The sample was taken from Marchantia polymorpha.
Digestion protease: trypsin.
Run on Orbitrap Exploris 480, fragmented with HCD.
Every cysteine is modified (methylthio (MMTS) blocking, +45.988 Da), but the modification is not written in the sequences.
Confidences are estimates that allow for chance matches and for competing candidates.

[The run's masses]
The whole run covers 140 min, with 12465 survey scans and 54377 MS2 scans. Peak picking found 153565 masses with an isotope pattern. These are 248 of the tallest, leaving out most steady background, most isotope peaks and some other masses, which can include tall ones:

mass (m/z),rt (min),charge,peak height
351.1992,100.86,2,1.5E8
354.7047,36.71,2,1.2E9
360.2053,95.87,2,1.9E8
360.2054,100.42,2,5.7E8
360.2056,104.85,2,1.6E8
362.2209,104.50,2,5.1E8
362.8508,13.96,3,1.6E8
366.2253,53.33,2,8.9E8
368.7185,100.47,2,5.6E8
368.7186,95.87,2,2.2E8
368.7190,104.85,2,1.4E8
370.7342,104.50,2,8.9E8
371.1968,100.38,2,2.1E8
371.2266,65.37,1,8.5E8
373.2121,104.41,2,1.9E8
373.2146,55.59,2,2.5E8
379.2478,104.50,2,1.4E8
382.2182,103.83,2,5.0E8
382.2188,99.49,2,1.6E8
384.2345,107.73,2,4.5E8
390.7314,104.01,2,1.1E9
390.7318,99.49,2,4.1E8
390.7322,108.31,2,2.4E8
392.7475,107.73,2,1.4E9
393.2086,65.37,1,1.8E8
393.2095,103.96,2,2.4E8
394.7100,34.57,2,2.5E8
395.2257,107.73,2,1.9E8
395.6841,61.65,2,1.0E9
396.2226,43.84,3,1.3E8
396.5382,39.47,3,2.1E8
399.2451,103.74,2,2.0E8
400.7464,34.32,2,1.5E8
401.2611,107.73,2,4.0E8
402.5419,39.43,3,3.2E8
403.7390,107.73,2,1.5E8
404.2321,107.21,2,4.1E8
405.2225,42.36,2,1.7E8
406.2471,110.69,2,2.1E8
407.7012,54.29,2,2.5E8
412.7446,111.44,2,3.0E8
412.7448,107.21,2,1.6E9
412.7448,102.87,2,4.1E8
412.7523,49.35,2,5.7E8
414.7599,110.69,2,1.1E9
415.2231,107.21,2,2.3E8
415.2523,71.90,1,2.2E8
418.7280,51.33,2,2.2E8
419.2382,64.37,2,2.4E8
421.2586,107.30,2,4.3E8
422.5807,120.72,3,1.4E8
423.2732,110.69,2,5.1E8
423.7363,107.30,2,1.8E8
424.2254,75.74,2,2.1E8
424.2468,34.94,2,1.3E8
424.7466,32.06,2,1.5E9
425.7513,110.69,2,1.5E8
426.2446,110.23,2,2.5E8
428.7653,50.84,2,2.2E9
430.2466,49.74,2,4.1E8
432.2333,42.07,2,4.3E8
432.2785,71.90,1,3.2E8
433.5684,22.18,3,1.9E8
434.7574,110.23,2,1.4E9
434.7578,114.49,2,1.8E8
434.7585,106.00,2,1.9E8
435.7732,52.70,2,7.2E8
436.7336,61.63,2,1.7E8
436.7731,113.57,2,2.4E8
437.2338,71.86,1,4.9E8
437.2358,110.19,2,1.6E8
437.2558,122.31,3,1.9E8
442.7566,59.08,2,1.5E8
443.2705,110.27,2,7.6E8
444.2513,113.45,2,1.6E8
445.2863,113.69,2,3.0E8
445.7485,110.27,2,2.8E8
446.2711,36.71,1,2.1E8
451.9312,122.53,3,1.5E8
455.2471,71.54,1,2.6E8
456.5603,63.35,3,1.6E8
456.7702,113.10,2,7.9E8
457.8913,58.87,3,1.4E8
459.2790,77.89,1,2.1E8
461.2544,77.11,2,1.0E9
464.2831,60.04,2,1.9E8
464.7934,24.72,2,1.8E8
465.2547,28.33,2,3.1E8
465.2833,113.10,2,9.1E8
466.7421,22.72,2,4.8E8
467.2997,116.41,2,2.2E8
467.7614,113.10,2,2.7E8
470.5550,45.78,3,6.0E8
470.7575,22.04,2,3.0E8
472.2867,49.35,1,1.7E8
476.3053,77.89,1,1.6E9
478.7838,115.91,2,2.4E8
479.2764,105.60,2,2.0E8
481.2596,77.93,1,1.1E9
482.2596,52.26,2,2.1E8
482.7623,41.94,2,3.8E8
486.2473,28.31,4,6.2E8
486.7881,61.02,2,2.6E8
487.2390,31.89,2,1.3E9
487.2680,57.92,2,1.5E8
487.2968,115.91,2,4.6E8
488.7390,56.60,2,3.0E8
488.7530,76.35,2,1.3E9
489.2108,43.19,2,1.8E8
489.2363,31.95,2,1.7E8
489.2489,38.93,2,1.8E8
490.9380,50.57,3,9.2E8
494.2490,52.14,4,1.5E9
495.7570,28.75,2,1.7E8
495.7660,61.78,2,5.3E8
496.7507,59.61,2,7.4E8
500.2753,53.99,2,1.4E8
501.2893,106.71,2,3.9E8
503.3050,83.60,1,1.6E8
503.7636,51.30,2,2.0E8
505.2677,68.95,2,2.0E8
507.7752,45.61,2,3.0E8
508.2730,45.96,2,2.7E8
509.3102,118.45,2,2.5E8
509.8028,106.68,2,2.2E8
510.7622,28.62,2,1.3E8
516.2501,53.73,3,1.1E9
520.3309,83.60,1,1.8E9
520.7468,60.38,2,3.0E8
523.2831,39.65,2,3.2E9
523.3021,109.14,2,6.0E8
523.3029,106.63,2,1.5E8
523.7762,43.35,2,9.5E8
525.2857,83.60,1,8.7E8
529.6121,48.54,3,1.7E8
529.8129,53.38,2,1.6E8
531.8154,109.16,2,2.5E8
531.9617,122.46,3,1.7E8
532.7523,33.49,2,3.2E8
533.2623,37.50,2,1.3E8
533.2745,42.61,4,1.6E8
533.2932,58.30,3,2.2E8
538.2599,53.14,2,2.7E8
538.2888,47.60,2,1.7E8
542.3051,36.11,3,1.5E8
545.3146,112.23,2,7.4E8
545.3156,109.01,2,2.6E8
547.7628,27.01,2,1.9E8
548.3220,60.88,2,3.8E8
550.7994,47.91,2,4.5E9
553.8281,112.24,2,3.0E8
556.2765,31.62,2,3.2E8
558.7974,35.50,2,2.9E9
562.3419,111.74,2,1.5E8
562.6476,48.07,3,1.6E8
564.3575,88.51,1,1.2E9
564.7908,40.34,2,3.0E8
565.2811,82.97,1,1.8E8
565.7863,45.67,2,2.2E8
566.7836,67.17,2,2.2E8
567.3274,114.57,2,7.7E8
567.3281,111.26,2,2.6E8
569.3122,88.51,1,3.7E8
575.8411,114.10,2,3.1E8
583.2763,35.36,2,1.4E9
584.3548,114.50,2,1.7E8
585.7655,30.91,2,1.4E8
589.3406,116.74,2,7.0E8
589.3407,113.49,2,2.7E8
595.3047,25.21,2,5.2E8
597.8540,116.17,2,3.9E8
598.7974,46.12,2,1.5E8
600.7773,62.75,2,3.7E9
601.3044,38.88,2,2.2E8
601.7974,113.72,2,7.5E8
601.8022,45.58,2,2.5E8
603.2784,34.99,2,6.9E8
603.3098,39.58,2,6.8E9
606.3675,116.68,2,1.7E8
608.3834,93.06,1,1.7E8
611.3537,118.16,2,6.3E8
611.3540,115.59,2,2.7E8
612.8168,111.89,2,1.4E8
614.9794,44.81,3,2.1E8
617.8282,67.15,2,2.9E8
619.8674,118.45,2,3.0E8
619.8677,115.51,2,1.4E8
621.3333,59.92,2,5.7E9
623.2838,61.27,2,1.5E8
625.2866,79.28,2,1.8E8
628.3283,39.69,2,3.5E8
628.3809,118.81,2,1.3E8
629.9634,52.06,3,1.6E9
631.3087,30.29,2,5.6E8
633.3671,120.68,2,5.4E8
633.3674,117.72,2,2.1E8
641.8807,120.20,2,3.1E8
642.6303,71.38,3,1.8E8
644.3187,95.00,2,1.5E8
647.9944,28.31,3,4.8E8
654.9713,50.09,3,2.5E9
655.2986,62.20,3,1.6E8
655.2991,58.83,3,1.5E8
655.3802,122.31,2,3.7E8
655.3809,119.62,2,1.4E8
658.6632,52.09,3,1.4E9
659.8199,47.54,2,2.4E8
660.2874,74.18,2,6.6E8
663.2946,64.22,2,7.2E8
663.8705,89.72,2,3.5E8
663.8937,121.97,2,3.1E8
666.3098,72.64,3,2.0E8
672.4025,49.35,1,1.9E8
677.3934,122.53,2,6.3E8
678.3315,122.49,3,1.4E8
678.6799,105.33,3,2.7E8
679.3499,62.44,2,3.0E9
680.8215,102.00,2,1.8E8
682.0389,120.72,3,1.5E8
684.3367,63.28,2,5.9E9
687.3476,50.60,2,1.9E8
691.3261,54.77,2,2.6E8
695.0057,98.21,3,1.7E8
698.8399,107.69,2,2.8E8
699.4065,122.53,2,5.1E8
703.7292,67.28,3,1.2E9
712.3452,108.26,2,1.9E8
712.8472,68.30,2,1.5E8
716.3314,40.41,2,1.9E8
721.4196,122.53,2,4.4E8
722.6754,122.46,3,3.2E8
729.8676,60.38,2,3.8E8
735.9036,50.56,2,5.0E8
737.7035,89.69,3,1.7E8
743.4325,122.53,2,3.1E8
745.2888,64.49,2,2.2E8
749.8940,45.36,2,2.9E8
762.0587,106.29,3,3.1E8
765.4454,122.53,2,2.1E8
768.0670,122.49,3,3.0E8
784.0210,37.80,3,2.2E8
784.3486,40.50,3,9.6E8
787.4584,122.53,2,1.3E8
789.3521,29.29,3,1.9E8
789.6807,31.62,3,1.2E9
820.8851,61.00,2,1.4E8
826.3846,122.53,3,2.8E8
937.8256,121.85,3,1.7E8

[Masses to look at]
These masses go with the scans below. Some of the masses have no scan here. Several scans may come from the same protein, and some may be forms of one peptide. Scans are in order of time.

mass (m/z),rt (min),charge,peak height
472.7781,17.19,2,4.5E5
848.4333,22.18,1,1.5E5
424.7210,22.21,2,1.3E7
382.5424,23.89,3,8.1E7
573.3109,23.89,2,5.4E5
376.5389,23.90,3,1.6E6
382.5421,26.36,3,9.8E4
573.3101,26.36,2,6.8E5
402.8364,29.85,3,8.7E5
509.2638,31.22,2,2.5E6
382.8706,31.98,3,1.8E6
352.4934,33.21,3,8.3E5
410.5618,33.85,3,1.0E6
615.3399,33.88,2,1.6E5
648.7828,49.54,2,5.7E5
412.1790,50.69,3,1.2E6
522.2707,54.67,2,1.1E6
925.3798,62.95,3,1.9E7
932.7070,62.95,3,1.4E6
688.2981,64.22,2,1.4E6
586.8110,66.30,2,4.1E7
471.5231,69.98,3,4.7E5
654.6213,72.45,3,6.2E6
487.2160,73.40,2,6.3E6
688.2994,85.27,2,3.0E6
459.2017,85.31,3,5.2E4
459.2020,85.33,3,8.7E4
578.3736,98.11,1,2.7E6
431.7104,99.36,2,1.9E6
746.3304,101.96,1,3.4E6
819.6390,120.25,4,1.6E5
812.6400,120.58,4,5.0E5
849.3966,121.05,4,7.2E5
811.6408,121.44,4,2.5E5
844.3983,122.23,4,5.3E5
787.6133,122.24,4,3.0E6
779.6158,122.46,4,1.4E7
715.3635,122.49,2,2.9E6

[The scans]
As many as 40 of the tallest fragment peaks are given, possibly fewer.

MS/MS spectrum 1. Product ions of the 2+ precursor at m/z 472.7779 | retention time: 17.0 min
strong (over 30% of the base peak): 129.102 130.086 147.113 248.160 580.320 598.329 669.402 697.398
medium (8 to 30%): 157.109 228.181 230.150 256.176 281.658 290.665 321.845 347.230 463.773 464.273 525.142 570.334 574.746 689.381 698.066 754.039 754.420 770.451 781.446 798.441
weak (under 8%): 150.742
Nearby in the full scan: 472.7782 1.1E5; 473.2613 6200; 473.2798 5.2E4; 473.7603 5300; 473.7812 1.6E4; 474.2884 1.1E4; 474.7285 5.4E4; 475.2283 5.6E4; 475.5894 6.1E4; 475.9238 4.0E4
Putative peptide: RVPGTSVTK
Reliability: 0.98
Alternative assignments: none
Fragment ions: {"147.113": "y1", "248.160": "y2", "347.230": "y3", "689.381": "y7", "256.176": "b2", "598.329": "b6", "697.398": "b7", "798.441": "b8", "129.102": "y1-H2O", "130.086": "y1-NH3", "230.150": "y2-H2O", "580.320": "b6-H2O", "290.665": "b6-H2O^2", "228.181": "a2", "570.334": "a6", "669.402": "a7", "770.451": "a8", "463.773": "parent-H2O^2"}

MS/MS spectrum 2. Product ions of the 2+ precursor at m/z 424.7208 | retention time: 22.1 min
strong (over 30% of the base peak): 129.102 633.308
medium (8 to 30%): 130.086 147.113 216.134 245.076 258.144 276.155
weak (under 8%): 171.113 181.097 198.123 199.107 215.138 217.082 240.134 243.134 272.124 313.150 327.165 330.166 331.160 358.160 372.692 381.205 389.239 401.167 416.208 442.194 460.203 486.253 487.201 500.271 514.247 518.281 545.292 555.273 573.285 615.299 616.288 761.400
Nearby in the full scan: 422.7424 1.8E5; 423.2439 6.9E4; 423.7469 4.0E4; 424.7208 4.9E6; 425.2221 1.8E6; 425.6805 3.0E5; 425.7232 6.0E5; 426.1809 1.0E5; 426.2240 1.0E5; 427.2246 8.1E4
Putative peptide: SKDEIEK
Reliability: 0.99
Alternative assignments: none
Fragment ions: {"147.113": "y1", "276.155": "y2", "389.239": "y3", "518.281": "y4", "633.308": "y5", "761.400": "y6", "381.205": "y6^2", "216.134": "b2", "331.160": "b3", "460.203": "b4", "573.285": "b5", "129.102": "y1-H2O", "130.086": "y1-NH3", "258.144": "y2-H2O", "500.271": "y4-H2O", "615.299": "y5-H2O", "372.692": "y6-NH3^2", "198.123": "b2-H2O", "199.107": "b2-NH3", "313.150": "b3-H2O", "442.194": "b4-H2O", "555.273": "b5-H2O", "545.292": "a5", "416.208": "parent-NH3^2", "215.138": "int(EI-CO)", "217.082": "int(DE-CO)", "243.134": "int(EI)", "245.076": "int(DE)", "358.160": "int(DEI)", "486.253": "int(KDEI)", "487.201": "int(DEIE)"}

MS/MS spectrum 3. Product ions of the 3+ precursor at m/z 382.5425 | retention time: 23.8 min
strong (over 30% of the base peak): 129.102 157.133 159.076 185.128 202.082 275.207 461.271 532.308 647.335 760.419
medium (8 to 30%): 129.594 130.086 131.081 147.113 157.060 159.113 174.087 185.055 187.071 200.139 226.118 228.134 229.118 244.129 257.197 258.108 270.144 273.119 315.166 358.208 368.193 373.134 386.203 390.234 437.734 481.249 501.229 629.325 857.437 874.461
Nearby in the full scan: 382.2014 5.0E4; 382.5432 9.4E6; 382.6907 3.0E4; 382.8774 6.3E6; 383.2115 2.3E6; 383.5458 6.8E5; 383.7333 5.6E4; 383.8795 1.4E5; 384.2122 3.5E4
Putative peptide: IASNLDAADKK
Reliability: 0.99
Alternative assignments: none
Fragment ions: {"147.113": "y1", "275.207": "y2", "390.234": "y3", "461.271": "y4", "532.308": "y5", "647.335": "y6", "760.419": "y7", "874.461": "y8", "437.734": "y8^2", "481.249": "y9^2", "185.128": "b2", "386.203": "b4", "129.102": "y1-H2O", "130.086": "y1-NH3", "257.197": "y2-H2O", "129.594": "y2-NH3^2", "629.325": "y6-H2O", "315.166": "y6-H2O^2", "857.437": "y8-NH3", "368.193": "b4-H2O", "157.133": "a2", "358.208": "a4", "131.081": "int(AS-CO)", "159.076": "int(AS)", "174.087": "int(SN-CO)", "187.071": "int(DA)", "200.139": "int(NL-CO)", "202.082": "int(SN)", "228.134": "int(NL)", "229.118": "int(LD)", "244.129": "int(DK)", "258.108": "int(DAA)", "273.119": "int(ASN)", "373.134": "int(DAAD)"}

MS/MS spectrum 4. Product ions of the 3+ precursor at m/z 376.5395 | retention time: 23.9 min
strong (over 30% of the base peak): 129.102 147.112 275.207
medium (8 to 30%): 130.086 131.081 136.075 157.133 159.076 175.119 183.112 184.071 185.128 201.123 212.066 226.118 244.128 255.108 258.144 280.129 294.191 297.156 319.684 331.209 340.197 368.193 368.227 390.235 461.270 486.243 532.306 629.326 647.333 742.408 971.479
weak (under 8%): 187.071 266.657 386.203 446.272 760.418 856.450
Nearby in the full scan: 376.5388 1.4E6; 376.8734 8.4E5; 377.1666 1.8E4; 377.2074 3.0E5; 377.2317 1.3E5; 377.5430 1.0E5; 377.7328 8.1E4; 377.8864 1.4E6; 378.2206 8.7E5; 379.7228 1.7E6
Compared with scan 3, the neutral mass is about 18.01 Da lighter. The peaks in common include that scan's b2, b4, y1, y2, y3, y4 and y5. Moved by the same mass: scan 3's y6 to 629.326, y7 to 742.408, y8 to 856.450.
Putative peptide: IASNLD(-18.01)AADKK
Reliability: 0.60
Alternative assignments: IAS(-18.01)NLDAADKK [0.20]
Fragment ions under the best match: {"147.112": "y1", "275.207": "y2", "390.235": "y3", "461.270": "y4", "532.306": "y5", "266.657": "y5^2", "629.326": "y6", "742.408": "y7", "856.450": "y8", "185.128": "b2", "386.203": "b4", "129.102": "y1-H2O", "130.086": "y1-NH3", "258.144": "y5-NH3^2", "368.193": "b4-H2O", "157.133": "a2", "131.081": "int(AS-CO)", "159.076": "int(AS)", "187.071": "int(AD)", "244.128": "int(DK)"}

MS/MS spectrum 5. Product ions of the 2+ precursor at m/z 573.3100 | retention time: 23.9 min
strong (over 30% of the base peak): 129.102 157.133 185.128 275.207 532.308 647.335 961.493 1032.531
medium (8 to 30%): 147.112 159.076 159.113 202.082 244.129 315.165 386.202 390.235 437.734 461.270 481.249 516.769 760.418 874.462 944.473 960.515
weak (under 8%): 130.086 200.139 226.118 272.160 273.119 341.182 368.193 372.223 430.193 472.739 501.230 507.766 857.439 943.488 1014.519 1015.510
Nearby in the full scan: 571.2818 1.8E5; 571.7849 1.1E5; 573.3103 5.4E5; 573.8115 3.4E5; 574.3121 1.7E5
The same neutral mass as scan 3, in a different charge state and at about the same time. Recurring here: that scan's y3, y4, y5, y6, y7, y8, y8^2 and y9^2.
Putative peptide: IASNLDAADKK
Reliability: 0.99
Alternative assignments: none
Fragment ions: {"147.112": "y1", "275.207": "y2", "390.235": "y3", "461.270": "y4", "532.308": "y5", "647.335": "y6", "760.418": "y7", "874.462": "y8", "437.734": "y8^2", "961.493": "y9", "481.249": "y9^2", "1032.531": "y10", "516.769": "y10^2", "185.128": "b2", "272.160": "b3", "386.202": "b4", "129.102": "y1-H2O", "130.086": "y1-NH3", "372.223": "y3-H2O", "315.165": "y6-H2O^2", "857.439": "y8-NH3", "943.488": "y9-H2O", "944.473": "y9-NH3", "472.739": "y9-NH3^2", "1014.519": "y10-H2O", "1015.510": "y10-NH3", "507.766": "y10-H2O^2", "368.193": "b4-H2O", "157.133": "a2", "159.076": "int(AS)", "202.082": "int(SN)", "244.129": "int(DK)", "273.119": "int(ASN)", "430.193": "int(SNLD)"}

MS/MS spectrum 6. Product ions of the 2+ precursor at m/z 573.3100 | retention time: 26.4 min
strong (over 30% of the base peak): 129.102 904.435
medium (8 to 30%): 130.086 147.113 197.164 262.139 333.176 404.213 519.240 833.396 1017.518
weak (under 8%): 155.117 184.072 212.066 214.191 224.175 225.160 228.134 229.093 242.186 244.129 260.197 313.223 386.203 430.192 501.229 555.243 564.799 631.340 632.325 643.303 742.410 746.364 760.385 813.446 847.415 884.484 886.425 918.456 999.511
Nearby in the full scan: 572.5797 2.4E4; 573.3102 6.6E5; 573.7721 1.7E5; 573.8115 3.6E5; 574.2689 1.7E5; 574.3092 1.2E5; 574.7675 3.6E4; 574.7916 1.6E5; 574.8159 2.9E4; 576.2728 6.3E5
Putative peptide: KIASNLDAADK
Reliability: 0.99
Alternative assignments: none
Fragment ions: {"147.113": "y1", "262.139": "y2", "333.176": "y3", "404.213": "y4", "519.240": "y5", "632.325": "y6", "746.364": "y7", "833.396": "y8", "904.435": "y9", "1017.518": "y10", "242.186": "b2", "313.223": "b3", "742.410": "b7", "813.446": "b8", "884.484": "b9", "999.511": "b10", "129.102": "y1-H2O", "130.086": "y1-NH3", "244.129": "y2-H2O", "386.203": "y4-H2O", "501.229": "y5-H2O", "886.425": "y9-H2O", "224.175": "b2-H2O", "225.160": "b2-NH3", "214.191": "a2", "564.799": "parent-NH3^2", "228.134": "int(NL)", "430.192": "int(SNLD)"}

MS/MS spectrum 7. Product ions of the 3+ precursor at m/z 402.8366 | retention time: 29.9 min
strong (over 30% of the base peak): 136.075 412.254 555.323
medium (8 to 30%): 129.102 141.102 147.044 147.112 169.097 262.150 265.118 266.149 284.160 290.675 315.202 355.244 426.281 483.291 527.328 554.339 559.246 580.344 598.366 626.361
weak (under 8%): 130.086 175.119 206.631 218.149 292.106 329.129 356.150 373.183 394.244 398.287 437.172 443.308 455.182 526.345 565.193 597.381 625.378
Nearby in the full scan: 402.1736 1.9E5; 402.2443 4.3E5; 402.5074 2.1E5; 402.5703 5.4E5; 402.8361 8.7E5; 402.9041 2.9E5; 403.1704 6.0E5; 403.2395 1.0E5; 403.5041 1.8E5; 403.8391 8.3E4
Putative peptide: not identified

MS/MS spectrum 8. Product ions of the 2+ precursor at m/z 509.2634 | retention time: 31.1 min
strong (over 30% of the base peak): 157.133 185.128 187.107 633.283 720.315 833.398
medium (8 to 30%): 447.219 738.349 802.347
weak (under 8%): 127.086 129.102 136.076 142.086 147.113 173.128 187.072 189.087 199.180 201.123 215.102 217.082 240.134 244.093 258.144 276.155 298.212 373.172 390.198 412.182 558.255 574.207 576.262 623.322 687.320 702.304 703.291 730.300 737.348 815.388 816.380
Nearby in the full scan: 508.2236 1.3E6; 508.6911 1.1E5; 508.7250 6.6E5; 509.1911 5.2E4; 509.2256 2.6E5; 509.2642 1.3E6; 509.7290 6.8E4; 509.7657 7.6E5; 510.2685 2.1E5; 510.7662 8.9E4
Putative peptide: AILSGEGNEK
Reliability: 0.99
Alternative assignments: none
Fragment ions: {"147.113": "y1", "276.155": "y2", "390.198": "y3", "447.219": "y4", "576.262": "y5", "633.283": "y6", "720.315": "y7", "833.398": "y8", "185.128": "b2", "298.212": "b3", "129.102": "y1-H2O", "258.144": "y2-H2O", "373.172": "y3-NH3", "558.255": "y5-H2O", "702.304": "y7-H2O", "703.291": "y7-NH3", "815.388": "y8-H2O", "816.380": "y8-NH3", "157.133": "a2", "173.128": "int(LS-CO)", "187.072": "int(GE)", "201.123": "int(LS)", "244.093": "int(NE)"}

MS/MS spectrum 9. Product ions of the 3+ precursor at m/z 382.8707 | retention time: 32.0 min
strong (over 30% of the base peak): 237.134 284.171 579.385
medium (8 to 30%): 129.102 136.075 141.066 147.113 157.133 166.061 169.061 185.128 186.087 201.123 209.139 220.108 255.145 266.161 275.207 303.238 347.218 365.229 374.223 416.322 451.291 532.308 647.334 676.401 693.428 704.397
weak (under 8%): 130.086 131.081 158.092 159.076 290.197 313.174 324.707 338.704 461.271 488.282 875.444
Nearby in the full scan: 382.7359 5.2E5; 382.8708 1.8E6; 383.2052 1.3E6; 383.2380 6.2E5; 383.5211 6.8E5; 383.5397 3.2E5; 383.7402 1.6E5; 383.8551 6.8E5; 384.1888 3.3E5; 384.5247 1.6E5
Compared with scan 3, the neutral mass is about 0.98 Da heavier. Shared peaks include scan 3's b2, y1, y2, y4, y5 and y6. Moved by the same mass: scan 3's y8 to 875.444.
Putative peptide: IASN(+0.98)LDAADKK
Reliability: 0.90
Alternative assignments: none
Fragment ions: {"147.113": "y1", "275.207": "y2", "461.271": "y4", "532.308": "y5", "647.334": "y6", "875.444": "y8", "185.128": "b2", "129.102": "y1-H2O", "130.086": "y1-NH3", "157.133": "a2"}

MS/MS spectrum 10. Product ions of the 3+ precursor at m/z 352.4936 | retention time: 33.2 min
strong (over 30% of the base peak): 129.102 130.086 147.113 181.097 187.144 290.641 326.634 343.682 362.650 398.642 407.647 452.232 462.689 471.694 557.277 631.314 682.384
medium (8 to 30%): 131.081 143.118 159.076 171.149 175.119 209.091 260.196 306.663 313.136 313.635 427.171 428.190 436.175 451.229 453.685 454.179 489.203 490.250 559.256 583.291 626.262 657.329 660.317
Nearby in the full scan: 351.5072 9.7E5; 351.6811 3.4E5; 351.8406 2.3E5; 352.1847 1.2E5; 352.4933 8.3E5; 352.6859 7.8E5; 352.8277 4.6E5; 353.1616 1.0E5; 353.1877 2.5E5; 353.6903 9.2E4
Putative peptide: IASNLDAADK with a calcium ion in place of two protons (+37.947 Da) (unlocalised)
Reliability: 0.40
Alternative assignments: none
Fragment ions: {"147.113": "y1", "436.175": "y8^2", "471.694": "y9^2", "129.102": "y1-H2O", "130.086": "y1-NH3", "326.634": "y6-H2O^2", "427.171": "y8-H2O^2", "462.689": "y9-H2O^2"}

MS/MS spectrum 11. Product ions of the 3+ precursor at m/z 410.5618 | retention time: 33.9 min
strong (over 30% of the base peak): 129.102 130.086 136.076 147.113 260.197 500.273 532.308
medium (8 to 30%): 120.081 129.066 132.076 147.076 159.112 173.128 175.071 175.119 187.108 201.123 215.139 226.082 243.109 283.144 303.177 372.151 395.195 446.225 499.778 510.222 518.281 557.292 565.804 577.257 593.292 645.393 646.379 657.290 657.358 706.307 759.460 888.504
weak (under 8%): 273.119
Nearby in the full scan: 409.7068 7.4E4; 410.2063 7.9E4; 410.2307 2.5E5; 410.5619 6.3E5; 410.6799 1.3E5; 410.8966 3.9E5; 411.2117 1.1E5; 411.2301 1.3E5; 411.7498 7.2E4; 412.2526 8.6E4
Putative peptide: VNQEIKEELK
Reliability: 0.99
Alternative assignments: none
Fragment ions: {"147.113": "y1", "260.197": "y2", "518.281": "y4", "646.379": "y5", "759.460": "y6", "888.504": "y7", "565.804": "y9^2", "129.102": "y1-H2O", "130.086": "y1-NH3", "500.273": "y4-H2O", "499.778": "y8-H2O^2", "557.292": "y9-NH3^2", "372.151": "int(NQE)"}

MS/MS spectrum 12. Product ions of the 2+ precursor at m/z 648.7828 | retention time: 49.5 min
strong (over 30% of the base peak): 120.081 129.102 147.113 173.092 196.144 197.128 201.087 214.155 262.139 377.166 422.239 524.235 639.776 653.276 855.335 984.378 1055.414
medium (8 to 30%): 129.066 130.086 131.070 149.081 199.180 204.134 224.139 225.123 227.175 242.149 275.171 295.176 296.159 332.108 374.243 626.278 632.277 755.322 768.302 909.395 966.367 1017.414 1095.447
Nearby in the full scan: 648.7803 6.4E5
Putative peptide: QLAESDEFDDK
Reliability: 0.99
Alternative assignments: none
Fragment ions: {"147.113": "y1", "262.139": "y2", "377.166": "y3", "524.235": "y4", "653.276": "y5", "768.302": "y6", "855.335": "y7", "984.378": "y8", "1055.414": "y9", "242.149": "b2", "129.102": "y1-H2O", "130.086": "y1-NH3", "966.367": "y8-H2O", "224.139": "b2-H2O", "225.123": "b2-NH3", "295.176": "b3-H2O", "296.159": "b3-NH3", "626.278": "b6-H2O", "755.322": "b7-H2O", "1017.414": "b9-H2O", "214.155": "a2", "639.776": "parent-H2O^2", "173.092": "int(AE-CO)", "201.087": "int(AE)", "332.108": "int(ESD)", "120.081": "imm(F)"}

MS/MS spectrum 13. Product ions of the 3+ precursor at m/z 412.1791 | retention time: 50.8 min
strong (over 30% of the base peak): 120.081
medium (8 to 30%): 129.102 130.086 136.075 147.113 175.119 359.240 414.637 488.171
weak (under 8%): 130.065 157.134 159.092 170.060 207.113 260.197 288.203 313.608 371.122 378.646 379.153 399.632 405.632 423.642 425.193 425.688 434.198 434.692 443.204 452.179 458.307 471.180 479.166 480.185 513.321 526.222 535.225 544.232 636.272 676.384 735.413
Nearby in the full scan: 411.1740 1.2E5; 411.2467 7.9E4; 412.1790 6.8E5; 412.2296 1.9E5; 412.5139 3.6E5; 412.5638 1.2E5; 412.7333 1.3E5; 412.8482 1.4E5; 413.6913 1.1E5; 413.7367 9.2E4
Putative peptide: not identified

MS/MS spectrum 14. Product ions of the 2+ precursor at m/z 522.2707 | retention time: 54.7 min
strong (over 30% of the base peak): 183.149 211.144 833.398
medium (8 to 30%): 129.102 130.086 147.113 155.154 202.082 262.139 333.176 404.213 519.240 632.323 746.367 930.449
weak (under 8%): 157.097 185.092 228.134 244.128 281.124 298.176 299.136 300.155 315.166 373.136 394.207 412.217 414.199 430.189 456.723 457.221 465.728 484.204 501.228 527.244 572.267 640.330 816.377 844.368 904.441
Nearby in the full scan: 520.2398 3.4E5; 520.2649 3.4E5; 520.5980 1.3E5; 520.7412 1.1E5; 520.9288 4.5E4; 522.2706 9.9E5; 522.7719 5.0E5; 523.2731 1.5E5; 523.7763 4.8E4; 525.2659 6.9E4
Against scan 6, the neutral mass is about 102.08 Da lighter. The peaks in common include scan 6's y2, y3, y4, y5, y6, y7, y8 and y9. Moved by the same mass: scan 6's b3 to 211.144 (b2 here), b7 to 640.330 (b6 here).
Putative peptide: (+26.02)-IASNLDAADK
Reliability: 0.70
Alternative assignments: none
Fragment ions: {"147.113": "y1", "262.139": "y2", "333.176": "y3", "404.213": "y4", "519.240": "y5", "632.323": "y6", "746.367": "y7", "833.398": "y8", "904.441": "y9", "211.144": "b2", "298.176": "b3", "412.217": "b4", "640.330": "b6", "129.102": "y1-H2O", "130.086": "y1-NH3", "244.128": "y2-H2O", "315.166": "y3-H2O", "501.228": "y5-H2O", "816.377": "y8-NH3", "394.207": "b4-H2O", "183.149": "a2", "202.082": "int(SN)", "228.134": "int(NL)", "300.155": "int(LDA)", "373.136": "int(DAAD)", "414.199": "int(NLDA)", "430.189": "int(SNLD)"}

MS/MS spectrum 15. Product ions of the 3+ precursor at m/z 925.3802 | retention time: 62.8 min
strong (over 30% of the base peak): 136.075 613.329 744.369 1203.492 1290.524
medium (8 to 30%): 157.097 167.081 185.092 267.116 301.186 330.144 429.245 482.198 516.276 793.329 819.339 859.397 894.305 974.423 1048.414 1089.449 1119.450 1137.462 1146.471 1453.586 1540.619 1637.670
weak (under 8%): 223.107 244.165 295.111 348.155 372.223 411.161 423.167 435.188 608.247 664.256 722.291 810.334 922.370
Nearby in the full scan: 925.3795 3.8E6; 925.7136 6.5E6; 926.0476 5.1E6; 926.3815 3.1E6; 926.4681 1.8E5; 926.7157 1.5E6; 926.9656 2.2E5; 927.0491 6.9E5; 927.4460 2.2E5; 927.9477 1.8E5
Putative peptide: MYQGGAGGAEGSAPSYSGGDDDMPSGAGPK
Reliability: 0.99
Alternative assignments: none
Fragment ions: {"244.165": "y2", "301.186": "y3", "372.223": "y4", "429.245": "y5", "516.276": "y6", "613.329": "y7", "744.369": "y8", "859.397": "y9", "974.423": "y10", "1089.449": "y11", "1146.471": "y12", "1203.492": "y13", "1290.524": "y14", "1453.586": "y15", "1540.619": "y16", "1637.670": "y17", "819.339": "y17^2", "295.111": "b2", "423.167": "b3", "608.247": "b6", "722.291": "b8", "793.329": "b9", "922.370": "b10", "1137.462": "b13", "810.334": "y17-H2O^2", "1048.414": "b12-H2O", "267.116": "a2", "157.097": "int(PS-CO)", "167.081": "int(PS-H2O)", "185.092": "int(PS)", "330.144": "int(PSY-H2O)", "348.155": "int(PSY)", "435.188": "int(PSYS)", "136.075": "imm(Y)"}

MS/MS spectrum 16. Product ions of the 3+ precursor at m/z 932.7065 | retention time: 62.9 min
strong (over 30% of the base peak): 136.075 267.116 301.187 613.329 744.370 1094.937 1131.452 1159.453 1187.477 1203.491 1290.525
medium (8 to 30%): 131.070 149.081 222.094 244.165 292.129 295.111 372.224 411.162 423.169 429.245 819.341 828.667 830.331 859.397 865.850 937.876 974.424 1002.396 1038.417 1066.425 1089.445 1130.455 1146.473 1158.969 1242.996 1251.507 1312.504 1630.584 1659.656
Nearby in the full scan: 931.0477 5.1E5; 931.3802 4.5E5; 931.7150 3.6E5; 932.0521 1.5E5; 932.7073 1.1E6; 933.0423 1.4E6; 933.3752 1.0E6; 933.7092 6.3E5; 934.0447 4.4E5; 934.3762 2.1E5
Putative peptide: unknown

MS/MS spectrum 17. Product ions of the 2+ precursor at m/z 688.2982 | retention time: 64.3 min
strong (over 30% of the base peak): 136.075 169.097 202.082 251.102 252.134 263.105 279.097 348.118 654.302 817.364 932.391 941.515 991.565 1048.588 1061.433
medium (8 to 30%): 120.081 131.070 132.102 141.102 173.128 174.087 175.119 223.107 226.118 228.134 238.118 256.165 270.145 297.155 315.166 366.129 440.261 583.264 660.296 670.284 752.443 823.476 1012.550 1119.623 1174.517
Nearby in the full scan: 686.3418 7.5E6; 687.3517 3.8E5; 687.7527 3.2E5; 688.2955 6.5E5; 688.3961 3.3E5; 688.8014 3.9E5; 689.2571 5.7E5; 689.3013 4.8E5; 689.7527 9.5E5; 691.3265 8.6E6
Putative peptide: NSLEN(+0.98)YAYNMR
Reliability: 0.99
Alternative assignments: none
Fragment ions: {"175.119": "y1", "583.264": "y4", "654.302": "y5", "817.364": "y6", "932.391": "y7", "1061.433": "y8", "1174.517": "y9", "202.082": "b2", "315.166": "b3", "297.155": "b3-H2O", "174.087": "a2", "136.075": "imm(Y)"}

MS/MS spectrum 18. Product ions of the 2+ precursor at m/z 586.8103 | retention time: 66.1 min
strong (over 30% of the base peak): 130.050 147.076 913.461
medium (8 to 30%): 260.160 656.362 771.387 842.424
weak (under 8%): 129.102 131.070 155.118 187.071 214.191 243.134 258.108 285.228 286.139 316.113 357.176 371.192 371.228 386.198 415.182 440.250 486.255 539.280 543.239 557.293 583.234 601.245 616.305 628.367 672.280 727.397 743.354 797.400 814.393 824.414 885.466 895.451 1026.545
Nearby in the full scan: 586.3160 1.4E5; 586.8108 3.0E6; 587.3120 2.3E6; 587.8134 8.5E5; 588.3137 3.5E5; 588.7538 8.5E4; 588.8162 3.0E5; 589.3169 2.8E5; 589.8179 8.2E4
Putative peptide: KIEDAVDAAIQ
Reliability: 0.99
Alternative assignments: none
Fragment ions: {"147.076": "y1", "260.160": "y2", "371.228": "b3", "486.255": "b4", "557.293": "b5", "656.362": "b6", "771.387": "b7", "386.198": "b7^2", "842.424": "b8", "913.461": "b9", "1026.545": "b10", "130.050": "y1-NH3", "243.134": "y2-NH3", "539.280": "b5-H2O", "824.414": "b8-H2O", "895.451": "b9-H2O", "214.191": "a2", "628.367": "a6", "885.466": "a9", "187.071": "int(DA)", "258.108": "int(DAA)", "286.139": "int(DAV)", "316.113": "int(EDA)", "357.176": "int(AVDA)", "371.192": "int(DAAI)", "415.182": "int(EDAV)"}

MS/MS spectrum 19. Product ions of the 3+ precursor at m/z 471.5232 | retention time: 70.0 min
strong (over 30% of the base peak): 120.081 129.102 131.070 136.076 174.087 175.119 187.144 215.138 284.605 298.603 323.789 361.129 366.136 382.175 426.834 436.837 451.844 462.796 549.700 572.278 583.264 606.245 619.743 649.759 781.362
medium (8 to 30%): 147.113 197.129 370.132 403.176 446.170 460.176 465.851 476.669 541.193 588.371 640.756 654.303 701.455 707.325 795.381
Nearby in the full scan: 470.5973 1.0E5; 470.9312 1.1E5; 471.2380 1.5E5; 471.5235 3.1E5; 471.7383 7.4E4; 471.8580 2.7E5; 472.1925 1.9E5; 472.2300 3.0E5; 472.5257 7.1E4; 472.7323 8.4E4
Compared with scan 17, the neutral mass is about 36.97 Da heavier. Shared peaks include scan 17's y1, y4 and y5.
Putative peptide: NSLENYAYNMR, carrying a calcium ion in place of two protons (+37.947 Da) at an undetermined site
Reliability: 0.90
Alternative assignments: none
Fragment ions: {"175.119": "y1", "583.264": "y4", "654.303": "y5", "549.700": "y8^2", "606.245": "y9^2", "649.759": "y10^2", "403.176": "y3-NH3", "541.193": "y8-NH3^2", "640.756": "y10-H2O^2", "174.087": "a2", "465.851": "parent-NH3^3", "136.076": "imm(Y)"}

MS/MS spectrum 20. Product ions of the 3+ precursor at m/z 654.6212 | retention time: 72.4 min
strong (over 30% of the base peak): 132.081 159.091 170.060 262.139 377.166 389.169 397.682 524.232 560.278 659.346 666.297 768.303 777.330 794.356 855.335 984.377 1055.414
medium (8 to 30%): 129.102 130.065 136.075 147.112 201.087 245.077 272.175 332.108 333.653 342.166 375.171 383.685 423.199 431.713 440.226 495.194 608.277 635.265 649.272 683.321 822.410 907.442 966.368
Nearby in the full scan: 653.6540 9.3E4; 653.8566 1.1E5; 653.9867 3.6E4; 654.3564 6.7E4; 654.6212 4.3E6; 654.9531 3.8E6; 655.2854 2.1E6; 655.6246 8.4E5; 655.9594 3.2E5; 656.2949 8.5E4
Against scan 12, this peptide measures about 665.29 Da heavier. Shared peaks include scan 12's y1, y2, y3, y4, y6, y7, y8 and y9. Shifted by that mass: scan 12's b2 to 907.442 (b7 here).
Putative peptide: WLDHNQLAESDEFDDK
Reliability: 0.99
Alternative assignments: none
Fragment ions: {"147.112": "y1", "262.139": "y2", "377.166": "y3", "524.232": "y4", "768.303": "y6", "855.335": "y7", "984.377": "y8", "1055.414": "y9", "666.297": "b5", "333.653": "b5^2", "794.356": "b6", "397.682": "b6^2", "907.442": "b7", "129.102": "y1-H2O", "635.265": "y5-H2O", "966.368": "y8-H2O", "649.272": "b5-NH3", "777.330": "b6-NH3", "389.169": "b6-NH3^2", "272.175": "a2", "201.087": "int(AE)", "245.077": "int(DE)", "332.108": "int(ESD)", "495.194": "int(DHNQ)", "159.091": "imm(W)"}

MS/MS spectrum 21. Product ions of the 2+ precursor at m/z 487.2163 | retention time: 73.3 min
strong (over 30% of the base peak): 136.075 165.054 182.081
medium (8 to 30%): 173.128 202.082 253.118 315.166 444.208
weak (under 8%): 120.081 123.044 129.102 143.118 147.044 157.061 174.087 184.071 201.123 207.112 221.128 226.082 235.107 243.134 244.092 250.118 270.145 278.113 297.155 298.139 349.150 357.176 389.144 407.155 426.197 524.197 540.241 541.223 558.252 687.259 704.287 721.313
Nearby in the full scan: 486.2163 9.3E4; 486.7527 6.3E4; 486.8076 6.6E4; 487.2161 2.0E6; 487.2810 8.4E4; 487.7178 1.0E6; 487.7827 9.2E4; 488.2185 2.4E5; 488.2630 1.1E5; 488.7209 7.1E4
Putative peptide: NSLENYAY
Reliability: 0.99
Alternative assignments: none
Fragment ions: {"182.081": "y1", "253.118": "y2", "202.082": "b2", "315.166": "b3", "444.208": "b4", "558.252": "b5", "721.313": "b6", "235.107": "y2-H2O", "184.071": "b2-H2O", "297.155": "b3-H2O", "298.139": "b3-NH3", "426.197": "b4-H2O", "540.241": "b5-H2O", "541.223": "b5-NH3", "704.287": "b6-NH3", "174.087": "a2", "173.128": "int(SL-CO)", "201.123": "int(SL)", "226.082": "int(EN-H2O)", "243.134": "int(LE)", "244.092": "int(EN)", "250.118": "int(NY-CO)", "278.113": "int(NY)", "349.150": "int(NYA)", "357.176": "int(LEN)", "389.144": "int(ENY-H2O)", "407.155": "int(ENY)", "136.075": "imm(Y)"}

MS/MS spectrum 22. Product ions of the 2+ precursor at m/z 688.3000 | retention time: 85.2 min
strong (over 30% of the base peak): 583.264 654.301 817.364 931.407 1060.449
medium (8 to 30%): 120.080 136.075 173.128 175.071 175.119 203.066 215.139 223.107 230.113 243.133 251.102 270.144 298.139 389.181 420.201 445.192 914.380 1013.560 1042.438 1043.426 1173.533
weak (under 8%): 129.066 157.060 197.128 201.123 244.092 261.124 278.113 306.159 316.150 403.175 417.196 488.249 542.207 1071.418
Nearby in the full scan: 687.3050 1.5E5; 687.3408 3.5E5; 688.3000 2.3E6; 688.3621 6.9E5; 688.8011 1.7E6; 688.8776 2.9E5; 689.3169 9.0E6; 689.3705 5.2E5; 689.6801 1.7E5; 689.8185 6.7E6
Same precursor as scan 17, but 21 min later. A modification may sit on another residue here, which would move the fragments between the two sites. Shared peaks include that scan's y1, y4, y5 and y6.
Putative peptide: N(+0.98)SLENYAYNMR
Reliability: 0.98
Alternative assignments: none
Fragment ions: {"175.119": "y1", "306.159": "y2", "420.201": "y3", "583.264": "y4", "654.301": "y5", "817.364": "y6", "931.407": "y7", "1060.449": "y8", "1173.533": "y9", "203.066": "b2", "316.150": "b3", "445.192": "b4", "403.175": "y3-NH3", "914.380": "y7-NH3", "1042.438": "y8-H2O", "1043.426": "y8-NH3", "298.139": "b3-H2O", "542.207": "b5-NH3", "175.071": "a2", "417.196": "a4", "173.128": "int(SL-CO)", "201.123": "int(SL)", "215.139": "int(LE-CO)", "243.133": "int(LE)", "244.092": "int(EN)", "278.113": "int(NY)", "136.075": "imm(Y)"}

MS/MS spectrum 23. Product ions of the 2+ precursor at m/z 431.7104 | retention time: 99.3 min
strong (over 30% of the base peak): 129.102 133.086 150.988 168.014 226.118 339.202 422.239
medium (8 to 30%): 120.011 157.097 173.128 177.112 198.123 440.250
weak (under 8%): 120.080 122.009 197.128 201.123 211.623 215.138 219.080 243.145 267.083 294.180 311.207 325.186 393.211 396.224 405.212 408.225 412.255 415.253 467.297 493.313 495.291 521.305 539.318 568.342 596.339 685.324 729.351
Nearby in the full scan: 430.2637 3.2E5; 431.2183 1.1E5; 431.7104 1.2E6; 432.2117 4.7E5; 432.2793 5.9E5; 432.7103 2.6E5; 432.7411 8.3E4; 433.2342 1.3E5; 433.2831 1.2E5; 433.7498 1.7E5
Putative peptide: GVPQITVC
Reliability: 0.95
Alternative assignments: none
Fragment ions: {"168.014": "y1", "267.083": "y2", "157.097": "b2", "495.291": "b5", "596.339": "b6", "129.102": "a2", "467.297": "a5", "568.342": "a6", "325.186": "int(VPQ)", "339.202": "int(PQI)", "440.250": "int(PQIT)", "539.318": "int(PQITV)"}

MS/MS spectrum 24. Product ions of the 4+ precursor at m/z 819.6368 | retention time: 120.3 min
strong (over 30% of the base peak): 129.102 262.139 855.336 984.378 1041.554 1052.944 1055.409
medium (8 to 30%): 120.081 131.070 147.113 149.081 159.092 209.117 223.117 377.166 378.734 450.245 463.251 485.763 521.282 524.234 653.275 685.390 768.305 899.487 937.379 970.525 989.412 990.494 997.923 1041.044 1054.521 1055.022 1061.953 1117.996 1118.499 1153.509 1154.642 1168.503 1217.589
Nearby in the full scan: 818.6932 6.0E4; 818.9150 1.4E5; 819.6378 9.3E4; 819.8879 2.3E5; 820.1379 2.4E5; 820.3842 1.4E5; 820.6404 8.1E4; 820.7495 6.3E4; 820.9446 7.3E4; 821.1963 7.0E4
Against scan 20, the neutral mass is about 1313.68 Da heavier. Shared peaks include scan 20's y1, y2, y3, y4, y6, y7, y8 and y9. Moved by the same mass, divided by the ion's charge: scan 20's b5^2 to 990.494 (b17^2 here), b6^2 to 1054.521 (b18^2 here).
Putative peptide: KKIEDAVDAAIQW(+31.99)LDHNQLAESDEFDDK
Reliability: 0.80
Alternative assignments: none
Fragment ions: {"147.113": "y1", "262.139": "y2", "377.166": "y3", "524.234": "y4", "653.275": "y5", "768.305": "y6", "855.336": "y7", "984.378": "y8", "1055.409": "y9", "1168.503": "y10", "1117.996": "y18^2", "1153.509": "y19^2", "129.102": "b2^2", "685.390": "b6", "899.487": "b8", "450.245": "b8^2", "970.525": "b9", "485.763": "b9^2", "1041.554": "b10", "521.282": "b10^2", "1154.642": "b11", "990.494": "b17^2", "1054.521": "b18^2", "1052.944": "y17-NH3^2", "120.081": "imm(F)", "159.092": "imm(W)", "1055.022": "b18^2 isotope", "1118.499": "y18^2 isotope"}

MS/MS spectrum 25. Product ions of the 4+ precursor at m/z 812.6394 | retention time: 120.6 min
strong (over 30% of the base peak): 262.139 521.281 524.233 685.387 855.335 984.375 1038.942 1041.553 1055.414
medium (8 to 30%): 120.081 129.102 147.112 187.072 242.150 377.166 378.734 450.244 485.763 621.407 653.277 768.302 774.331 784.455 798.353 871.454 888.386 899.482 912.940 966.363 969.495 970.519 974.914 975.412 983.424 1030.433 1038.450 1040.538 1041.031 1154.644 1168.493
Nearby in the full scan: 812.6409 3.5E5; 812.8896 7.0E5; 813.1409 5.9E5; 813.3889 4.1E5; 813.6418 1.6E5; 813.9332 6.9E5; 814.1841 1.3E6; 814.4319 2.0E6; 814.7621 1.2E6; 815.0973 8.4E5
Compared with scan 20, this peptide measures about 1285.69 Da heavier. Recurring here: that scan's y1, y2, y3, y4, y6, y7, y8 and y9.
Putative peptide: KKIEDAVDAAIQW(+3.99)LDHNQLAESDEFDDK
Reliability: 0.90
Alternative assignments: none
Fragment ions: {"147.112": "y1", "262.139": "y2", "377.166": "y3", "524.233": "y4", "653.277": "y5", "768.302": "y6", "855.335": "y7", "984.375": "y8", "1055.414": "y9", "1168.493": "y10", "774.331": "y13^2", "888.386": "y15^2", "983.424": "y16^2", "129.102": "b2^2", "685.387": "b6", "784.455": "b7", "899.482": "b8", "450.244": "b8^2", "970.519": "b9", "485.763": "b9^2", "1041.553": "b10", "521.281": "b10^2", "1154.644": "b11", "966.363": "y8-H2O", "974.914": "y16-NH3^2", "1038.450": "y17-H2O^2", "1038.942": "y17-NH3^2", "187.072": "int(DA)", "242.150": "int(IQ)", "120.081": "imm(F)", "975.412": "y16-NH3^2 isotope"}

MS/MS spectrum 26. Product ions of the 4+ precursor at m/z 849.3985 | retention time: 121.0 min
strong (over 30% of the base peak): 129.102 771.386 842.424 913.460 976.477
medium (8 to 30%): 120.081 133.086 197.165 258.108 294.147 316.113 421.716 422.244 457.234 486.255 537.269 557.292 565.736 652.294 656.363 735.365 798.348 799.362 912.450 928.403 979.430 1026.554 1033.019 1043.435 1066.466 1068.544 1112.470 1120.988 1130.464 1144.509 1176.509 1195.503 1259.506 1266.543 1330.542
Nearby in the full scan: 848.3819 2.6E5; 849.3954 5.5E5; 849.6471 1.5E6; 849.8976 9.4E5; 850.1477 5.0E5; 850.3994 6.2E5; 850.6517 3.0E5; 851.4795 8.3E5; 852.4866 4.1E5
Compared with scan 18, the neutral mass is about 2221.96 Da heavier. The peaks in common include that scan's b4, b5, b6, b7, b8 and b9.
Putative peptide: KIEDAVDAAIQW(+3.99)LDHNQLAESDEFDDKM(+15.99)K
Reliability: 0.80
Alternative assignments: none
Fragment ions: {"294.147": "y2", "422.244": "y3", "537.269": "y4", "652.294": "y5", "799.362": "y6", "928.403": "y7", "1043.435": "y8", "1130.464": "y9", "565.736": "y9^2", "1259.506": "y10", "1330.542": "y11", "1120.988": "y18^2", "486.255": "b4", "557.292": "b5", "656.363": "b6", "771.386": "b7", "842.424": "b8", "421.716": "b8^2", "913.460": "b9", "457.234": "b9^2", "912.450": "b16^2", "976.477": "b17^2", "1033.019": "b18^2", "1068.544": "b19^2", "129.102": "y1-H2O", "735.365": "y6-CH4SO", "979.430": "y8-CH4SO", "1066.466": "y9-CH4SO", "1195.503": "y10-CH4SO", "1266.543": "y11-CH4SO", "1176.509": "y19-NH3^2", "258.108": "int(DAA)", "316.113": "int(EDA)", "120.081": "imm(F)"}

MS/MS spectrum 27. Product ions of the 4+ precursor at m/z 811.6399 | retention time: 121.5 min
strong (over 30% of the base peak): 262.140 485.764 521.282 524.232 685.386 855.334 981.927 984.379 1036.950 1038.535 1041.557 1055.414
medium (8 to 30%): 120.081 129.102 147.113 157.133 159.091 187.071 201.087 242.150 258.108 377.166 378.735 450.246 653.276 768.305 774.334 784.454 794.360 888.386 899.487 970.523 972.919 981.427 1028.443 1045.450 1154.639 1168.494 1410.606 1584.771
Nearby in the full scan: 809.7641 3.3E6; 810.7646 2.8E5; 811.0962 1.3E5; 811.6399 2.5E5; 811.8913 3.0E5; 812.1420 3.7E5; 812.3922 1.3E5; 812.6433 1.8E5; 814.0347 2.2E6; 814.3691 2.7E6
Against scan 25, the neutral mass is about 4.00 Da lighter. Recurring here: that scan's y5, y6, y7, y8, y9, y10, y13^2 and y15^2. Moved by the same mass, divided by the ion's charge: that scan's y16^2 to 981.427.
Putative peptide: KKIEDAVDAAIQWLDHNQLAESDEFDDK
Reliability: 0.99
Alternative assignments: none
Fragment ions: {"147.113": "y1", "262.140": "y2", "377.166": "y3", "524.232": "y4", "653.276": "y5", "768.305": "y6", "855.334": "y7", "984.379": "y8", "1055.414": "y9", "1168.494": "y10", "1410.606": "y12", "774.334": "y13^2", "888.386": "y15^2", "981.427": "y16^2", "1045.450": "y17^2", "129.102": "b2^2", "685.386": "b6", "784.454": "b7", "899.487": "b8", "450.246": "b8^2", "970.523": "b9", "485.764": "b9^2", "1041.557": "b10", "521.282": "b10^2", "1154.639": "b11", "1038.535": "b18^2", "972.919": "y16-NH3^2", "1036.950": "y17-NH3^2", "187.071": "int(DA)", "201.087": "int(AE)", "242.150": "int(IQ)", "258.108": "int(DAA)", "120.081": "imm(F)", "159.091": "imm(W)", "981.927": "y16^2 isotope"}

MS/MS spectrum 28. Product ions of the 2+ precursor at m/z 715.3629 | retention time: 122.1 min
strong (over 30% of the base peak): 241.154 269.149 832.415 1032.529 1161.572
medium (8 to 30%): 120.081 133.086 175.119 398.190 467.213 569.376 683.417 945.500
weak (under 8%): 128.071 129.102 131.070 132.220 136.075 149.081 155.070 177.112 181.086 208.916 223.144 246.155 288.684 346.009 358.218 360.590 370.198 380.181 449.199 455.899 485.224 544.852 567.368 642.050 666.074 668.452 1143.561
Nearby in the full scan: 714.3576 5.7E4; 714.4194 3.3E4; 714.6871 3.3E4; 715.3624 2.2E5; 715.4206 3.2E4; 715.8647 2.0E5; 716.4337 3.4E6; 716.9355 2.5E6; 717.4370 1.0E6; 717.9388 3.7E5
Putative peptide: (+26.02)-ELESICNPIIAR
Reliability: 0.80
Alternative assignments: none
Fragment ions: {"175.119": "y1", "246.155": "y2", "569.376": "y5", "683.417": "y6", "832.415": "y7", "945.500": "y8", "1032.529": "y9", "1161.572": "y10", "269.149": "b2", "398.190": "b3", "485.224": "b4", "1143.561": "y10-H2O", "380.181": "b3-H2O", "467.213": "b4-H2O", "128.071": "a1", "241.154": "a2", "370.198": "a3"}

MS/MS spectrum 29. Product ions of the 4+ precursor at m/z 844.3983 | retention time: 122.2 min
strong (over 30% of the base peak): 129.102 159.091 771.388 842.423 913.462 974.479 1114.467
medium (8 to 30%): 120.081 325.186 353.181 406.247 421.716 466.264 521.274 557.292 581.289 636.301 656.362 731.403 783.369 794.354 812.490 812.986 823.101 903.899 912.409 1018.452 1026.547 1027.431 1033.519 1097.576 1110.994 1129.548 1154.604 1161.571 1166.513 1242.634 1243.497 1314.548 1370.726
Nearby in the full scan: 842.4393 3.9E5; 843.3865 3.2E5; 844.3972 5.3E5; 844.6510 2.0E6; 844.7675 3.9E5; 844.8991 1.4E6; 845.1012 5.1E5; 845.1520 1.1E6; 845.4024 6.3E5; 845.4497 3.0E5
Against scan 18, the neutral mass is about 2201.96 Da heavier. Recurring here: scan 18's b5, b6, b7, b8, b9 and b10.
Putative peptide: KIEDAVDAAIQWLDHNQLAESDEFDDKMK
Reliability: 0.99
Alternative assignments: none
Fragment ions: {"406.247": "y3", "521.274": "y4", "636.301": "y5", "783.369": "y6", "912.409": "y7", "1027.431": "y8", "1114.467": "y9", "1314.548": "y11", "903.899": "y15^2", "1110.994": "y18^2", "557.292": "b5", "656.362": "b6", "771.388": "b7", "842.423": "b8", "421.716": "b8^2", "913.462": "b9", "1026.547": "b10", "1154.604": "b11", "974.479": "b17^2", "129.102": "y1-H2O", "1166.513": "y19-NH3^2", "120.081": "imm(F)", "159.091": "imm(W)"}

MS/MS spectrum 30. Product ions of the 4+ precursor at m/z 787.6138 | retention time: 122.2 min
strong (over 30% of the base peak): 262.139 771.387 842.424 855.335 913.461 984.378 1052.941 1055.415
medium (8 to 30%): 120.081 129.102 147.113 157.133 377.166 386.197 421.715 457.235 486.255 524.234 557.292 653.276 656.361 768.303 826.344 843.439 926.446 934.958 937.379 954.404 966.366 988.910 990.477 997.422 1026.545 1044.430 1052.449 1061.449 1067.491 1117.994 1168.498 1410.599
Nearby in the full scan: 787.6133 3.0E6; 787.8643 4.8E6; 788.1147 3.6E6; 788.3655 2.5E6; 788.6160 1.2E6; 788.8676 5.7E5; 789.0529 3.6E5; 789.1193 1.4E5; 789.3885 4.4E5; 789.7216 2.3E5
Compared with scan 27, this peptide measures about 96.10 Da lighter. Shared peaks include that scan's y4, y5, y6, y7, y8, y9, y10 and y12. Moved by the same mass, divided by the ion's charge: scan 27's b18^2 to 990.477 (b17^2 here).
Putative peptide: KIEDAVDAAIQW(+31.99)LDHNQLAESDEFDDK
Reliability: 0.85
Alternative assignments: none
Fragment ions: {"147.113": "y1", "262.139": "y2", "377.166": "y3", "524.234": "y4", "653.276": "y5", "768.303": "y6", "855.335": "y7", "984.378": "y8", "1055.415": "y9", "1168.498": "y10", "1410.599": "y12", "997.422": "y16^2", "1061.449": "y17^2", "1117.994": "y18^2", "486.255": "b4", "557.292": "b5", "656.361": "b6", "771.387": "b7", "386.197": "b7^2", "842.424": "b8", "421.715": "b8^2", "913.461": "b9", "457.235": "b9^2", "1026.545": "b10", "926.446": "b16^2", "990.477": "b17^2", "129.102": "y1-H2O", "966.366": "y8-H2O", "988.910": "y16-NH3^2", "1052.449": "y17-H2O^2", "1052.941": "y17-NH3^2", "120.081": "imm(F)"}

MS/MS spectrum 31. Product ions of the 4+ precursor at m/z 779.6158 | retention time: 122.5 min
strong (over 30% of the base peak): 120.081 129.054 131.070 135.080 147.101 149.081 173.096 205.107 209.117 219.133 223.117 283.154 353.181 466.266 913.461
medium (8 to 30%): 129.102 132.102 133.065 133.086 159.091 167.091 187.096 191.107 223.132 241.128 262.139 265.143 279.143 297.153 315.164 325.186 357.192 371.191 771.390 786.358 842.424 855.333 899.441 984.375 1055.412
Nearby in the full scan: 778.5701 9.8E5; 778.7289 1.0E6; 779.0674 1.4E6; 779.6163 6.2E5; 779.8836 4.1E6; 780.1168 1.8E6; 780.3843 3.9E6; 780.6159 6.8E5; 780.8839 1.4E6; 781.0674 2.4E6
Relative to scan 30, the neutral mass is about 31.99 Da lighter. Shared peaks include that scan's b7, b8, b9, y2, y7, y8 and y9.
Putative peptide: KIEDAVDAAIQWLDHNQLAESDEFDDK
Reliability: 0.90
Alternative assignments: none
Fragment ions: {"262.139": "y2", "855.333": "y7", "984.375": "y8", "1055.412": "y9", "771.390": "b7", "842.424": "b8", "913.461": "b9", "129.102": "y1-H2O", "120.081": "imm(F)", "159.091": "imm(W)"}

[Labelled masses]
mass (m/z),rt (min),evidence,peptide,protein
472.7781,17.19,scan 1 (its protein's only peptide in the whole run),RVPGTSVTK,MHD domain-containing protein (A0A176WE10) (rests on one peptide)
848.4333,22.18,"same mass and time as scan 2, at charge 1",SKDEIEK,Uncharacterized protein (A0A176VKF2)
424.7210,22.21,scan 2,SKDEIEK,Uncharacterized protein (A0A176VKF2)
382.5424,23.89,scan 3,IASNLDAADKK,Uncharacterized protein (A0A176VKF2)
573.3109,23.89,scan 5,IASNLDAADKK,Uncharacterized protein (A0A176VKF2)
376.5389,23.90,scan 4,IASNLD(-18.01)AADKK (uncertain),"Uncharacterized protein (A0A176VKF2), if the peptide is right"
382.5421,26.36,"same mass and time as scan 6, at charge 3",KIASNLDAADK,Uncharacterized protein (A0A176VKF2)
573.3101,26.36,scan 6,KIASNLDAADK,Uncharacterized protein (A0A176VKF2)
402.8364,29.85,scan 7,not assigned,-
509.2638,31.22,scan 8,AILSGEGNEK,Uncharacterized protein (A0A176VKF2)
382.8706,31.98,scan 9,IASN(+0.98)LDAADKK,Uncharacterized protein (A0A176VKF2)
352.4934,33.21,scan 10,IASNLDAADK with a calcium ion in place of two protons (+37.947 Da); the site is not settled (only a guess),"Uncharacterized protein (A0A176VKF2), if the peptide is right"
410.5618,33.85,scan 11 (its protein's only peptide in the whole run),VNQEIKEELK,Uncharacterized protein (A0A176WMU9) (rests on one peptide)
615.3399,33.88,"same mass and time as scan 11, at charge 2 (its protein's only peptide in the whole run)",VNQEIKEELK,Uncharacterized protein (A0A176WMU9) (rests on one peptide)
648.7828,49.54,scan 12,QLAESDEFDDK,Uncharacterized protein (A0A176VKF2)
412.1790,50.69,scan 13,not assigned,-
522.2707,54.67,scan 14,(+26.02)-IASNLDAADK (uncertain),"Uncharacterized protein (A0A176VKF2), if the peptide is right"
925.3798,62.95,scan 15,MYQGGAGGAEGSAPSYSGGDDDMPSGAGPK,Uncharacterized protein (A0A176VKF2)
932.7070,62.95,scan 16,not assigned,-
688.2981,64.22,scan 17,NSLEN(+0.98)YAYNMR,Uncharacterized protein (A0A176VKF2)
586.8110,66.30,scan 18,KIEDAVDAAIQ,Uncharacterized protein (A0A176VKF2)
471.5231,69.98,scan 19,"NSLENYAYNMR plus a calcium ion in place of two protons (+37.947 Da), site not determined",Uncharacterized protein (A0A176VKF2)
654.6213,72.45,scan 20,WLDHNQLAESDEFDDK,Uncharacterized protein (A0A176VKF2)
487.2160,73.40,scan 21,NSLENYAY,Uncharacterized protein (A0A176VKF2)
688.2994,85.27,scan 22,N(+0.98)SLENYAYNMR,Uncharacterized protein (A0A176VKF2)
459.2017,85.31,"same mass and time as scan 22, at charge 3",N(+0.98)SLENYAYNMR,Uncharacterized protein (A0A176VKF2)
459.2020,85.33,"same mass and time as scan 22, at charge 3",N(+0.98)SLENYAYNMR,Uncharacterized protein (A0A176VKF2)
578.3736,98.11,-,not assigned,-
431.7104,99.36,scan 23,GVPQITVC,Uncharacterized protein (A0A176VKF2)
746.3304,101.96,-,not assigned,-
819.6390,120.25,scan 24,KKIEDAVDAAIQW(+31.99)LDHNQLAESDEFDDK (uncertain),"Uncharacterized protein (A0A176VKF2), if the peptide is right"
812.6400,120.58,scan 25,KKIEDAVDAAIQW(+3.99)LDHNQLAESDEFDDK,Uncharacterized protein (A0A176VKF2)
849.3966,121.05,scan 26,KIEDAVDAAIQW(+3.99)LDHNQLAESDEFDDKM(+15.99)K (uncertain),"Uncharacterized protein (A0A176VKF2), if the peptide is right"
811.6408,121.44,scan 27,KKIEDAVDAAIQWLDHNQLAESDEFDDK,Uncharacterized protein (A0A176VKF2)
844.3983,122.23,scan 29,KIEDAVDAAIQWLDHNQLAESDEFDDKMK,Uncharacterized protein (A0A176VKF2)
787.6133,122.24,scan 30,KIEDAVDAAIQW(+31.99)LDHNQLAESDEFDDK,Uncharacterized protein (A0A176VKF2)
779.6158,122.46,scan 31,KIEDAVDAAIQWLDHNQLAESDEFDDK,Uncharacterized protein (A0A176VKF2)
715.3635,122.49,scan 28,(+26.02)-ELESICNPIIAR (uncertain),"Uncharacterized protein (A0A176VKF2), if the peptide is right"

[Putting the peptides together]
- Scans 2, 3, 5, 6, 8, 9, 12, 15, 17, 18, 19, 20, 21, 22, 23, 25, 27, 29, 30 and 31: 14 peptides of Uncharacterized protein (AXG93_3506s1130, A0A176VKF2). These scans cover residues 384-393, 476-483, 517-523, 546-556, 563-603 and 616-645 of its 650 residues. Scans 4, 10, 14, 24, 26 and 28 may belong here too.